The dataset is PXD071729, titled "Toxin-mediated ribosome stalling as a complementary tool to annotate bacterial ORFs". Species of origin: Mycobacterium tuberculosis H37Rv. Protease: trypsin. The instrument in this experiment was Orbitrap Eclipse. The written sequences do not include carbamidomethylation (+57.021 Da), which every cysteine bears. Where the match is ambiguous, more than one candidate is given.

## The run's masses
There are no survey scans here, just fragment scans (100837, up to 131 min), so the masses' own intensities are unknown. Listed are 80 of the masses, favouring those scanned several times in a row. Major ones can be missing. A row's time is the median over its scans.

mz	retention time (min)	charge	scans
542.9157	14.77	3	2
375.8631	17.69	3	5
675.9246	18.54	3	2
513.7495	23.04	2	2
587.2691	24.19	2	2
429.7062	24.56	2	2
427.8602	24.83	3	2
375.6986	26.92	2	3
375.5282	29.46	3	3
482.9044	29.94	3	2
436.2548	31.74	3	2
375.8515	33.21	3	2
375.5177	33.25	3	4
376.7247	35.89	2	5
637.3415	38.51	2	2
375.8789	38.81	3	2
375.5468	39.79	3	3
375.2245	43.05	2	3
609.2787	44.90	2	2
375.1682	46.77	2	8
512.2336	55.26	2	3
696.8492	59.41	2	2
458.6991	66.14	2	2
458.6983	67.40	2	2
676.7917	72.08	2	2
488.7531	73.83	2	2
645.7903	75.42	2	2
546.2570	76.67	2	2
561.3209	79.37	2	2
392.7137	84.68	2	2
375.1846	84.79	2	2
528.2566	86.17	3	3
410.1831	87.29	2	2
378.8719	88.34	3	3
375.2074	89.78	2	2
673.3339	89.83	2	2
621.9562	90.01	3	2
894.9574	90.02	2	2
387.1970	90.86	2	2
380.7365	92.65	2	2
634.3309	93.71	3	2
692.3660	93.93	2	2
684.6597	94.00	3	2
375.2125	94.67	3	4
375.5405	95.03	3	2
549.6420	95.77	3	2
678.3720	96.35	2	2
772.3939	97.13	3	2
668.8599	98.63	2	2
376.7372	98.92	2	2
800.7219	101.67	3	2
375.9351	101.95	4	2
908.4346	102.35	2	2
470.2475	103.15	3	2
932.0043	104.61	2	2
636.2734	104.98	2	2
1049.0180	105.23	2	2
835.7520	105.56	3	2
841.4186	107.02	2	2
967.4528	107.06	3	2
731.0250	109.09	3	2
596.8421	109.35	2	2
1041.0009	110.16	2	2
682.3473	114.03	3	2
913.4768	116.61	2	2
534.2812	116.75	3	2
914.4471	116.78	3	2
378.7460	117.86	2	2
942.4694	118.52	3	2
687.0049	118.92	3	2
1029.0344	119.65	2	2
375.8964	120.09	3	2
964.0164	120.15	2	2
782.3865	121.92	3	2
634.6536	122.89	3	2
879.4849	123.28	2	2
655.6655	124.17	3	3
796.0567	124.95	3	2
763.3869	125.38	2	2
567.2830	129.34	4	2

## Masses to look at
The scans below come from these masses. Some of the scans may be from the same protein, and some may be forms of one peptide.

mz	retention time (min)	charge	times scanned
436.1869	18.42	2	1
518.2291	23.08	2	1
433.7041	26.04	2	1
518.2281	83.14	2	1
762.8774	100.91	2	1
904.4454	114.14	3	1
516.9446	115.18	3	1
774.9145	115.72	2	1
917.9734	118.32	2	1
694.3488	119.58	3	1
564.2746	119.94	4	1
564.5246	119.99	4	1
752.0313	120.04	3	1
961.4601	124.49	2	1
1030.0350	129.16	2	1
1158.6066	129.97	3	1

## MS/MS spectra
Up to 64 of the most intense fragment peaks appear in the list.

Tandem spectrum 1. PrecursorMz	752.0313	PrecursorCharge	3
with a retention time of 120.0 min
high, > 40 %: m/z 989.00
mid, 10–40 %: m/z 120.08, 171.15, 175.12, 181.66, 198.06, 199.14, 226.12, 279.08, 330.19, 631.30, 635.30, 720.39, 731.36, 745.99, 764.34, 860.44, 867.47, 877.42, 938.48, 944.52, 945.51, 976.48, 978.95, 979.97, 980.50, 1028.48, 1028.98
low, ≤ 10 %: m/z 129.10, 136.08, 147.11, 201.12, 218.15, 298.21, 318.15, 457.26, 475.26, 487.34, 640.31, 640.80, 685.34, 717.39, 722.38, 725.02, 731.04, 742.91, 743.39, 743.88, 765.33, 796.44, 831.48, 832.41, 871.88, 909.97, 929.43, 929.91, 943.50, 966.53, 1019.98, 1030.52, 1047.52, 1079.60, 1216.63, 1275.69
Peaks accounted for: 147.11 [y1+ +K], 218.15 [y2+ +A], 487.34 [y4+ +LR], 717.39 [y6+ +DD], 945.51 [y8+ +DL], 1216.63 [y11+ +GDV], 871.88 [y15++], 978.95 [y17++ +VD], 1028.48 [y18++ +V], 199.14 [b2+ +VV], 298.21 [b3+ +V], 129.10 [y1-H2O+], 201.12 [y2-NH3+], 1019.98 [y18-NH3++], 171.15 [a2+], 1028.98 [y18++ isotope]
Sequence: VVVVDCHDNGDVDLDDLRAK
Confidence: 0.90

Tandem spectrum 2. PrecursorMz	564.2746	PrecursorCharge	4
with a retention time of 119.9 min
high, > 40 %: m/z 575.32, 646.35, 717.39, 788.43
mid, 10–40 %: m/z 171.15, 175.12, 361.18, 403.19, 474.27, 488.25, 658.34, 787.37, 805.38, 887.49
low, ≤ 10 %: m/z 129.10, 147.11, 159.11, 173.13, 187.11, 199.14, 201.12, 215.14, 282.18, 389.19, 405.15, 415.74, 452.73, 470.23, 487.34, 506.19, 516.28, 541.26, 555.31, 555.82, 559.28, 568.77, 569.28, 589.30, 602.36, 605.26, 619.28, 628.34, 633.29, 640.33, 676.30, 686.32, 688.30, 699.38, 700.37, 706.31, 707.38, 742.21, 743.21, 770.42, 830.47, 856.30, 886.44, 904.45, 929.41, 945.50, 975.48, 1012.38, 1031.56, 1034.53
The same neutral mass as scan 1, in a different charge state and at about the same time. The peaks in common include that scan's b2+, y1+, y4+, y6+ and y8+.
Peaks accounted for: 147.11 [y1+ +K], 487.34 [y4+ +LRA], 602.36 [y5+ +D], 717.39 [y6+ +D], 830.47 [y7+ +L], 415.74 [y7++], 945.50 [y8+ +D], 929.41 [y16++], 199.14 [b2+ +VV], 129.10 [y1-H2O+], 201.12 [y2-NH3+], 699.38 [y6-H2O+], 171.15 [a2+]
Sequence: VVVVDCHDNGDVDLDDLRAK
Confidence: 0.90
Likely co-fragmented peptide: VSITDAAM(+15.99)VAAATLADR [z=3] - 175.12 [y1+], 187.11 [b2+], 361.18 [y3+], 474.27 [y4+], 575.32 [y5+], 646.35 [y6+], 658.34 [b7+], 788.43 [y8+], 805.38 [b8+], 887.49 [y9+], 904.45 [b9+], 975.48 [b10+], 1034.53 [y10+]

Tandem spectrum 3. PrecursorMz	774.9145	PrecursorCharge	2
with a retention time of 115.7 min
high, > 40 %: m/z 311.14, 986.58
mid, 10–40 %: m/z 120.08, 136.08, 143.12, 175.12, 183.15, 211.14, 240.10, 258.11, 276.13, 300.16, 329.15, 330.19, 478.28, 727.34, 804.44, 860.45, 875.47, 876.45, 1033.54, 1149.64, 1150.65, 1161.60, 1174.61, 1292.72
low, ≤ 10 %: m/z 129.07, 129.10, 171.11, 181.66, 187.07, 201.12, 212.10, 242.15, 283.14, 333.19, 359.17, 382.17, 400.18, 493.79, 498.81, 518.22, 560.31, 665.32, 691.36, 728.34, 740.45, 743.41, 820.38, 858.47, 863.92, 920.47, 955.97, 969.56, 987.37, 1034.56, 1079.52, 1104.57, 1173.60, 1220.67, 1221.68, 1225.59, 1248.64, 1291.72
Peaks accounted for: 986.58 [y9+], 493.79 [y9++], 1149.64 [y10+ +Y], 1220.67 [y11+ +A], 1291.72 [y12+ +A], 258.11 [b2+ +EQ], 329.15 [b3+ +A], 400.18 [b4+ +A], 129.10 [y1-H2O+], 969.56 [y9-NH3+], 240.10 [b2-H2O+], 311.14 [b3-H2O+], 382.17 [b4-H2O+], 120.08 [imm F], 136.08 [imm Y], 1150.65 [y10+ isotope], 1221.68 [y11+ isotope], 1292.72 [y12+ isotope]
Sequence: EQAAYPLGTAFRPK
Confidence: 0.90

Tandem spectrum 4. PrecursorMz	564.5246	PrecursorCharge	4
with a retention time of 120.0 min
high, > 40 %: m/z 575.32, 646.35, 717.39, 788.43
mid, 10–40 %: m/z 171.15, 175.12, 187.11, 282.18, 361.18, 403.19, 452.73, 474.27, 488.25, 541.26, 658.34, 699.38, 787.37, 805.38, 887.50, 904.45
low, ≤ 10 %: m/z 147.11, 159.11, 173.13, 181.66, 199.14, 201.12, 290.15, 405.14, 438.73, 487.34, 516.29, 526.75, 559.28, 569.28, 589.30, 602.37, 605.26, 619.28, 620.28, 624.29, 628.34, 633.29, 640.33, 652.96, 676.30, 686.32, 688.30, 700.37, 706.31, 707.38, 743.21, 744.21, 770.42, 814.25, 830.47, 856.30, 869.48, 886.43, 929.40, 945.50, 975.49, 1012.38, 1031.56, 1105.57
Peaks accounted for: 147.11 [y1+ +K], 487.34 [y4+ +LRA], 602.37 [y5+ +D], 717.39 [y6+ +D], 830.47 [y7+ +L], 945.50 [y8+ +D], 929.40 [y16++], 652.96 [y17+++ +V], 199.14 [b2+ +VV], 201.12 [y2-NH3+], 699.38 [y6-H2O+], 700.37 [y6-NH3+], 171.15 [a2+]
Sequence: VVVVDCHDNGDVDLDDLRAK at M+1
Confidence: 0.90

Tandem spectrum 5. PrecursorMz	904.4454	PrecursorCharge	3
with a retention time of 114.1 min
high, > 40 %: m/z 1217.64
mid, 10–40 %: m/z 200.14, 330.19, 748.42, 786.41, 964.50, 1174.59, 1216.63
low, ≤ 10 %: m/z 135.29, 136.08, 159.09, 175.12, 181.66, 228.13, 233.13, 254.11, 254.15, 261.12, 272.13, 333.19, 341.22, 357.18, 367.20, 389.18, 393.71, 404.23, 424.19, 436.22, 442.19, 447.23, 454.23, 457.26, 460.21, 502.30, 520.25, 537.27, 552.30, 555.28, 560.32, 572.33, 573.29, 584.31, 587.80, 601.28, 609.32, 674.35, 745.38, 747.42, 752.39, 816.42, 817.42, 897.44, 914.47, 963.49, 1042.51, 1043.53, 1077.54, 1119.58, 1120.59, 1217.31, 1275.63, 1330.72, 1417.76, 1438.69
Peaks accounted for: 175.12 [y1+ +R], 447.23 [y4+ +SQG], 560.32 [y5+ +I], 786.41 [y7+ +PE], 393.71 [y7++], 914.47 [y8+ +Q], 1077.54 [y9+ +Y], 1174.59 [y10+ +P], 587.80 [y10++], 1275.63 [y11+ +T], 1438.69 [y12+ +Y], 228.13 [b2+ +NI], 341.22 [b3+ +I], 584.31 [b5+ +EN], 752.39 [b7+ +PA], 897.44 [y8-NH3+], 200.14 [a2+], 357.18 [int. IEN], 389.18 [int. PYQ], 454.23 [int. IENP], 555.28 [int. PEISQ], 136.08 [imm Y], 159.09 [imm W]
Sequence: NIIENPAWYTAYTPYQPEISQGR
Confidence: 0.99
Likely co-fragmented peptide: TTSTSLPGVFAAGDLVDR [z=2] - 502.30 [y4+], 674.35 [y6+], 745.38 [y7+], 816.42 [y8+], 963.49 [y9+], 1119.58 [y11+], 1216.63 [y12+]

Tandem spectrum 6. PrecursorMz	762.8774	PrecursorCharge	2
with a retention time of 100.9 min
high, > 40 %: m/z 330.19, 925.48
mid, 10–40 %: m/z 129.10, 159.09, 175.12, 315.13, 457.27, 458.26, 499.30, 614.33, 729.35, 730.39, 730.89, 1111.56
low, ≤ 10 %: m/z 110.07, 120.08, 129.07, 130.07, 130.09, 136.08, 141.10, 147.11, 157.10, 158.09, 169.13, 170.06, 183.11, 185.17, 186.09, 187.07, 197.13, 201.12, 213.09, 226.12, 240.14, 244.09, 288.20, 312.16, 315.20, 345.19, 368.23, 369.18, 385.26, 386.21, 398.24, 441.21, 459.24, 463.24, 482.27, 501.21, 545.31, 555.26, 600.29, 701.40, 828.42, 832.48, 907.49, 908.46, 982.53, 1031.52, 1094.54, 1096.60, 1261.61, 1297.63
Peaks accounted for: 175.12 [y1+ +R], 288.20 [y2+ +L], 385.26 [y3+ +P], 499.30 [y4+ +N], 614.33 [y5+ +D], 729.35 [y6+ +D], 828.42 [y7+ +V], 925.48 [y8+ +P], 463.24 [y8++], 1111.56 [y9+ +W], 1297.63 [y11+ +GE], 157.10 [b2+ +VG], 600.29 [b6+], 158.09 [y1-NH3+], 368.23 [y3-NH3+], 482.27 [y4-NH3+], 908.46 [y8-NH3+], 1094.54 [y9-NH3+], 129.10 [a2+], 129.07 [int. GA], 169.13 [int. PV-CO], 186.09 [int. GAG], 187.07 [int. GE], 197.13 [int. PV], 312.16 [int. PVD], 315.13 [int. GAGE], 159.09 [imm W]
Sequence: VGAGEWPVDDNPLR
Confidence: 0.99

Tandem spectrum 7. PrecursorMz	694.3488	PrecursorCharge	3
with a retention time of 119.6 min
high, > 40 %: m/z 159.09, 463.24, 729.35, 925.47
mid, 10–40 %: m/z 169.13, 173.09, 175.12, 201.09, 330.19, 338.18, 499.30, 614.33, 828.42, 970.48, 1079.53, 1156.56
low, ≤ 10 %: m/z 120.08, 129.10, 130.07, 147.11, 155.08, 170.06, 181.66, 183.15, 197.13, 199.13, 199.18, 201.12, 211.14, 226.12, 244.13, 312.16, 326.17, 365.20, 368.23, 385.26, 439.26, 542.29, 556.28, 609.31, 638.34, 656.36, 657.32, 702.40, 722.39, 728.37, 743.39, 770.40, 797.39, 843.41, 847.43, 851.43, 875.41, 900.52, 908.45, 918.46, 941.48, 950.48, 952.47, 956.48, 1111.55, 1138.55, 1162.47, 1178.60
Relative to scan 6, this peptide measures about 556.28 Da heavier. Recurring here: that scan's y3+, y4+, y5+, y6+, y7+, y8+, y8++ and y9+. Moved by the same mass: scan 6's b6+ to 1156.56 (b11+ here).
Peaks accounted for: 175.12 [y1+ +R], 385.26 [y3+ +PL], 499.30 [y4+ +N], 614.33 [y5+ +D], 729.35 [y6+ +D], 828.42 [y7+ +V], 925.47 [y8+ +P], 463.24 [y8++], 1111.55 [y9+ +W], 556.28 [y9++], 201.09 [b2+ +AE], 656.36 [b6+], 970.48 [b10+], 1156.56 [b11+ +W], 368.23 [y3-NH3+], 908.45 [y8-NH3+], 1138.55 [b11-H2O+], 173.09 [a2+], 169.13 [int. PV-CO], 183.15 [int. PL-CO], 197.13 [int. PV], 211.14 [int. PL], 244.13 [int. DK], 312.16 [int. PVD], 159.09 [imm W]
Sequence: AEIDKVGAGEWPVDDNPLR
Confidence: 0.99

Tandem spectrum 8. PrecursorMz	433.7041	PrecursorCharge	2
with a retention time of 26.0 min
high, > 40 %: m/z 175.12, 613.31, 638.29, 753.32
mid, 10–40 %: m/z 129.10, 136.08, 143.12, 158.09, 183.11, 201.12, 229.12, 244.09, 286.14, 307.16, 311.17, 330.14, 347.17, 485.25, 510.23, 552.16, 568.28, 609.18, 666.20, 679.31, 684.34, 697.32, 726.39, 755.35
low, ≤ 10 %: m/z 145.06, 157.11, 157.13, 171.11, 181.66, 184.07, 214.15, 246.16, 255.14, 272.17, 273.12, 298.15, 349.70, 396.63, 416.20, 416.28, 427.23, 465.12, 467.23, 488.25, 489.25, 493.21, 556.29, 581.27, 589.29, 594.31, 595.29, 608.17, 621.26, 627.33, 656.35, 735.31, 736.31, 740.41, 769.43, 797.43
Peaks accounted for: 175.12 [y1+ +R], 347.17 [y3+ +GD], 510.23 [y4+ +Y], 581.27 [y5+ +A], 638.29 [y6+ +G], 753.32 [y7+ +D], 229.12 [b2+ +ID], 286.14 [b3+ +G], 157.11 [y1-H2O+], 158.09 [y1-NH3+], 273.12 [y2-NH3+], 330.14 [y3-NH3+], 493.21 [y4-NH3+], 621.26 [y6-NH3+], 735.31 [y7-H2O+], 201.12 [a2+], 244.09 [int. DGA], 136.08 [imm Y]
Sequence: IDGAYGDR
Confidence: 0.99

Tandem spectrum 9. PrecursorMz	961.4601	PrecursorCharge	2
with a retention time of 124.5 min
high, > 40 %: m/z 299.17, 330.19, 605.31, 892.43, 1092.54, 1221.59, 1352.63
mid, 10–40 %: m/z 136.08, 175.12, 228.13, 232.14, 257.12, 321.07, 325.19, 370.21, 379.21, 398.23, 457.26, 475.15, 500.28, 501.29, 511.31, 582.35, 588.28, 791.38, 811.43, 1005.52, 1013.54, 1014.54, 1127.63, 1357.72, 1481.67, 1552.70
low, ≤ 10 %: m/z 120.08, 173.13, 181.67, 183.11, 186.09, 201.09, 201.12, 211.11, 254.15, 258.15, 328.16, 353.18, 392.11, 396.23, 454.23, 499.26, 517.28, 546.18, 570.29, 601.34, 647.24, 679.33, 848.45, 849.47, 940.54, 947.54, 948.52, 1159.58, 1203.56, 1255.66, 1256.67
Peaks accounted for: 175.12 [y1+ +R], 232.14 [y2+ +G], 379.21 [y3+ +F], 605.31 [y5+ +PE], 791.38 [y6+ +W], 892.43 [y7+ +T], 1005.52 [y8+ +I], 1092.54 [y9+ +S], 1221.59 [y10+ +E], 1352.63 [y11+ +M], 1481.67 [y12+ +E], 1552.70 [y13+ +A], 228.13 [b2+ +LN], 299.17 [b3+ +A], 370.21 [b4+ +A], 570.29 [b6+ +AE], 588.28 [y5-NH3+], 211.11 [b2-NH3+], 353.18 [b4-NH3+], 173.13 [int. SI-CO], 183.11 [int. SI-H2O], 186.09 [int. NA], 201.09 [int. AE], 201.12 [int. SI], 257.12 [int. NAA], 328.16 [int. NAAA], 120.08 [imm F]
Sequence: LNAAAEMESITWPEFGR
Confidence: 0.99

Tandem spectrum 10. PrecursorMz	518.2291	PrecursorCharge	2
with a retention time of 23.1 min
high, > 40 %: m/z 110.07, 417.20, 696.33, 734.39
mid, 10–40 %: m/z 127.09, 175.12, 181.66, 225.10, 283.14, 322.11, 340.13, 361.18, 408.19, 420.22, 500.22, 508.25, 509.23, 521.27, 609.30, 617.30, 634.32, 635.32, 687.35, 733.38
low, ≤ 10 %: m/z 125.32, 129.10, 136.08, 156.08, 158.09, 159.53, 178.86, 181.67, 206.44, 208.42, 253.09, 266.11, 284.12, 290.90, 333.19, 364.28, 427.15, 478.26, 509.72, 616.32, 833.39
Peaks accounted for: 175.12 [y1+ +R], 361.18 [y3+ +AD], 508.25 [y4+ +F], 609.30 [y5+ +T], 696.33 [y6+ +S], 833.39 [y7+ +H], 417.20 [y7++], 340.13 [b3+ +SDH], 427.15 [b4+ +S], 158.09 [y1-NH3+], 408.19 [y7-H2O++], 322.11 [b3-H2O+], 509.23 [precursor-H2O++], 509.72 [precursor-NH3++], 225.10 [int. HS], 253.09 [int. DH], 110.07 [imm H]
Sequence: SDHSTFADR
Confidence: 0.99

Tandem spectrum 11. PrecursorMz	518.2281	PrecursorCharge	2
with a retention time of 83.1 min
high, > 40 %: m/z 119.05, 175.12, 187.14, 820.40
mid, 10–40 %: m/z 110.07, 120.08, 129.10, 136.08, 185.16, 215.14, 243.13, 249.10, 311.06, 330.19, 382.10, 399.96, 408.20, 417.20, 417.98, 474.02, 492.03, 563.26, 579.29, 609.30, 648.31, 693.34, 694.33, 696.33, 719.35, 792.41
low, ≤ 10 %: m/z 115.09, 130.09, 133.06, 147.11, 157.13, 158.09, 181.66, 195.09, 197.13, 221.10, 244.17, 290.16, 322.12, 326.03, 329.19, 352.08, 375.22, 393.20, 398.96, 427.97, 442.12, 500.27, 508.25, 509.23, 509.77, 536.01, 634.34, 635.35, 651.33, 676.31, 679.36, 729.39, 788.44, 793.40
The same precursor as scan 10, but 60 min later. The peaks in common include scan 10's y1+, y4+, y5+, y6+ and y7++.
Peaks accounted for: 175.12 [y1+ +R], 508.25 [y4+ +FAD], 609.30 [y5+ +T], 696.33 [y6+ +S], 417.20 [y7++ +H], 158.09 [y1-NH3+], 408.20 [y7-H2O++], 322.12 [b3-H2O+], 110.07 [imm H], 120.08 [imm F]
Sequence: SDHSTFADR
Confidence: 0.99

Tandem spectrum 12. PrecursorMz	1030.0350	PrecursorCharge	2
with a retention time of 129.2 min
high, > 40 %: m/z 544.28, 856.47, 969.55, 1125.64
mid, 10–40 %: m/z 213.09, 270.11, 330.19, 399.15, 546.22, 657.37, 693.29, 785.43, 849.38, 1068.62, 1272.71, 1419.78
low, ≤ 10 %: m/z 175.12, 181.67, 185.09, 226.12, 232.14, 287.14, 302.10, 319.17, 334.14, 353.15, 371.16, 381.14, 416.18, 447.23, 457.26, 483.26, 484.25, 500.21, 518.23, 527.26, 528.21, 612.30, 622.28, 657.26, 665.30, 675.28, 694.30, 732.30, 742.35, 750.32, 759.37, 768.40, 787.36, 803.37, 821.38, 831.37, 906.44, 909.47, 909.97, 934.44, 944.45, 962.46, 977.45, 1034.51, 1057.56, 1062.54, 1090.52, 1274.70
Peaks accounted for: 175.12 [y1+ +R], 232.14 [y2+ +G], 319.17 [y3+ +S], 447.23 [y5+ +GA], 544.28 [y6+ +P], 657.37 [y7+ +L], 785.43 [y8+ +Q], 856.47 [y9+ +A], 969.55 [y10+ +I], 1068.62 [y11+ +V], 1125.64 [y12+ +G], 1272.71 [y13+ +F], 1419.78 [y14+ +F], 909.47 [y18++], 787.36 [b8+], 934.44 [b9+ +F], 1090.52 [b11+ +GV], 527.26 [y6-NH3+], 768.40 [y8-NH3+], 622.28 [b7-H2O+], 759.37 [a8+], 906.44 [a9+], 185.09 [int. PD-CO], 213.09 [int. PD], 226.12 [int. PGA], 270.11 [int. PDG], 302.10 [int. DGE], 334.14 [int. GEF], 399.15 [int. PDGE], 546.22 [int. PDGEF], 693.29 [int. PDGEFF], 909.97 [y18++ isotope]
Sequence: AGLPDGEFFGVIAQLPGASGR
Confidence: 0.99

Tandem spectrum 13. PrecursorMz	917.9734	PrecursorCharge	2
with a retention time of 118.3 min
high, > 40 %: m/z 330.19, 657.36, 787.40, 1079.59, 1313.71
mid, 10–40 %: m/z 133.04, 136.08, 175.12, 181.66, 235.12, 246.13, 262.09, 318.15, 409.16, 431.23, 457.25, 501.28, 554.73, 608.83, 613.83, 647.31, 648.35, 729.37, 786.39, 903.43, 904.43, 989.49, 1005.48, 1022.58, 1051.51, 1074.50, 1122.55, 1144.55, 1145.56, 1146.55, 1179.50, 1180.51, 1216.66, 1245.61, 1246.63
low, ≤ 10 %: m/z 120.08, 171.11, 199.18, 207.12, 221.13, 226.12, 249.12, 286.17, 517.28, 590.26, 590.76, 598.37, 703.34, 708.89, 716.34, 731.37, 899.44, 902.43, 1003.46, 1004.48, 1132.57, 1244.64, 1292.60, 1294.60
Peaks accounted for: 175.12 [y1+ +R], 598.37 [y6+], 1022.58 [y12+], 1079.59 [y13+ +G], 1216.66 [y14+ +H], 608.83 [y14++], 1313.71 [y15+ +P], 657.36 [y15++], 249.12 [b2+ +TF], 409.16 [b3+ +C], 1294.60 [b14+], 221.13 [a2+], 120.08 [imm F], 133.04 [imm C(cam)]
Sequence: TFCIPHGGGGPGVGPVAVR
Confidence: 0.99

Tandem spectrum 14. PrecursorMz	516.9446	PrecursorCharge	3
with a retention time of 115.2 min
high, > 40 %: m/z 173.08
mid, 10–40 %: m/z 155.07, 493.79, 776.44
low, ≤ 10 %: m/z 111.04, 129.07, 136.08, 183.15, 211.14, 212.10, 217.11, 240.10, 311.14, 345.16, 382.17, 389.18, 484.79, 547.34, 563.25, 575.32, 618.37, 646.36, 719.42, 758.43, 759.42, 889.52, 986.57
Peaks accounted for: 547.34 [y4+], 618.37 [y5+ +A], 719.42 [y6+ +T], 776.44 [y7+ +G], 889.52 [y8+ +L], 986.57 [y9+ +P], 493.79 [y9++], 575.32 [y10++ +Y], 646.36 [y12++ +AA], 563.25 [b5+], 758.43 [y7-H2O+], 759.42 [y7-NH3+], 484.79 [y9-H2O++], 240.10 [b2-H2O+], 311.14 [b3-H2O+], 382.17 [b4-H2O+], 136.08 [imm Y]
Sequence: EQAAYPLGTAFRPK
Confidence: 0.99

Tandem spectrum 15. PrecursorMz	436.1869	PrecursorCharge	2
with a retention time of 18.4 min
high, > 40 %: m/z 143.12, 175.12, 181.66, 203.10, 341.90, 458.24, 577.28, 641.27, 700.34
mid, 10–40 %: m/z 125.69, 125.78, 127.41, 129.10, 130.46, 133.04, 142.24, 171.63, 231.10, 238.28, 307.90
Peaks accounted for: 175.12 [y1+ +R], 641.27 [y5+], 231.10 [b2+ +TE], 577.28 [y5-CH4SO+], 203.10 [a2+]
Sequence: TETSM(+15.99)MR
Confidence: 0.50
Runners-up: TETSMM(+15.99)R (0.40); something else (0.10)

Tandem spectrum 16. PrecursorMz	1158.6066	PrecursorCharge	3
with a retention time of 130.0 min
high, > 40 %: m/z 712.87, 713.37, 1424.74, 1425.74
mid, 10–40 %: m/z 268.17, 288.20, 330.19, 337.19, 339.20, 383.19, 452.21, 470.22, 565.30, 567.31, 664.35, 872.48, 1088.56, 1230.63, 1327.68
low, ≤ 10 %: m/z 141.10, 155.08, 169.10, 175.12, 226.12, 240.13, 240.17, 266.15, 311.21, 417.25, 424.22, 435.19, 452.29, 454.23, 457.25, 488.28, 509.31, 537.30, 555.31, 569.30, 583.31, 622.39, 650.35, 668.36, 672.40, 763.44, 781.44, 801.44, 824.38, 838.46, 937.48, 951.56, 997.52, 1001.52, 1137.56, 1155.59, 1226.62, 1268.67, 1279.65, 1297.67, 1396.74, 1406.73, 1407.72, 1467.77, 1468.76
Peaks accounted for: 175.12 [y1+ +R], 288.20 [y2+ +L], 417.25 [y3+ +E], 488.28 [y4+ +A], 672.40 [y6+ +AL], 801.44 [y7+ +E], 872.48 [y8+ +A], 1001.52 [y9+ +E], 1088.56 [y10+ +S], 1230.63 [y12+ +AA], 1327.68 [y13+ +P], 664.35 [y13++], 1424.74 [y14+ +P], 712.87 [y14++], 268.17 [b3+ +AVP], 339.20 [b4+ +A], 509.31 [b6+ +GI], 622.39 [b7+ +L], 838.46 [b9+ +DT], 951.56 [b10+ +L], 1268.67 [b13+ +TDT], 1396.74 [b15+ +GA], 1467.77 [b16+ +A], 1406.73 [y14-H2O+], 240.17 [a3+], 311.21 [a4+], 141.10 [int. PA-CO], 155.08 [int. PG], 169.10 [int. PA], 226.12 [int. PAG], 240.13 [int. AAP], 266.15 [int. PPA], 337.19 [int. PPAA], 383.19 [int. PGLD], 424.22 [int. PPAAS], 452.29 [int. PAGIL], 470.22 [int. PGLDS], 567.31 [int. PAGILD], 583.31 [int. PGLDSL], 713.37 [y14++ isotope], 1407.72 [y14-H2O+ isotope], 1425.74 [y14+ isotope], 1468.76 [b16+ isotope]
Sequence: AVPAGILDTLTDTGAAPGLDSLPPAASEAEALAELR
Confidence: 0.98

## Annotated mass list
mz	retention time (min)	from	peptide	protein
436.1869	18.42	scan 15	TETSM(+15.99)MR (site uncertain)	gcvP
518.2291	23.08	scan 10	SDHSTFADR	gcvP
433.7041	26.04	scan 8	IDGAYGDR	gcvP
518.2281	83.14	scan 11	SDHSTFADR	gcvP
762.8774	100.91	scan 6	VGAGEWPVDDNPLR	gcvP
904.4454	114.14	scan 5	NIIENPAWYTAYTPYQPEISQGR	gcvP
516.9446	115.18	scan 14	EQAAYPLGTAFRPK	gcvP
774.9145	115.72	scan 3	EQAAYPLGTAFRPK	gcvP
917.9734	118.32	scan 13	TFCIPHGGGGPGVGPVAVR	gcvP
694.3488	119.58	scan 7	AEIDKVGAGEWPVDDNPLR	gcvP
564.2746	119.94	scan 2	VVVVDCHDNGDVDLDDLRAK	gcvP
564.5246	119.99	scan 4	VVVVDCHDNGDVDLDDLRAK at M+1	gcvP
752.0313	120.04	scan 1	VVVVDCHDNGDVDLDDLRAK	gcvP
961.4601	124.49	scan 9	LNAAAEMESITWPEFGR	gcvP
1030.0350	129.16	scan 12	AGLPDGEFFGVIAQLPGASGR	gcvP
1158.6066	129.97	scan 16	AVPAGILDTLTDTGAAPGLDSLPPAASEAEALAELR	gcvP

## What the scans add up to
- Scans 1, 2, 3, 4, 5, 6, 7, 8, 9, 10, 11, 12, 13, 14, 15 and 16: 12 peptides of Probable glycine dehydrogenase (decarboxylating) (gcvP, P9WN53). These scans cover residues 2-10, 38-73, 102-124, 205-225, 468-474, 500-516, 603-622, 693-711, 861-879, 900-913 and 921-928 of its 941 residues.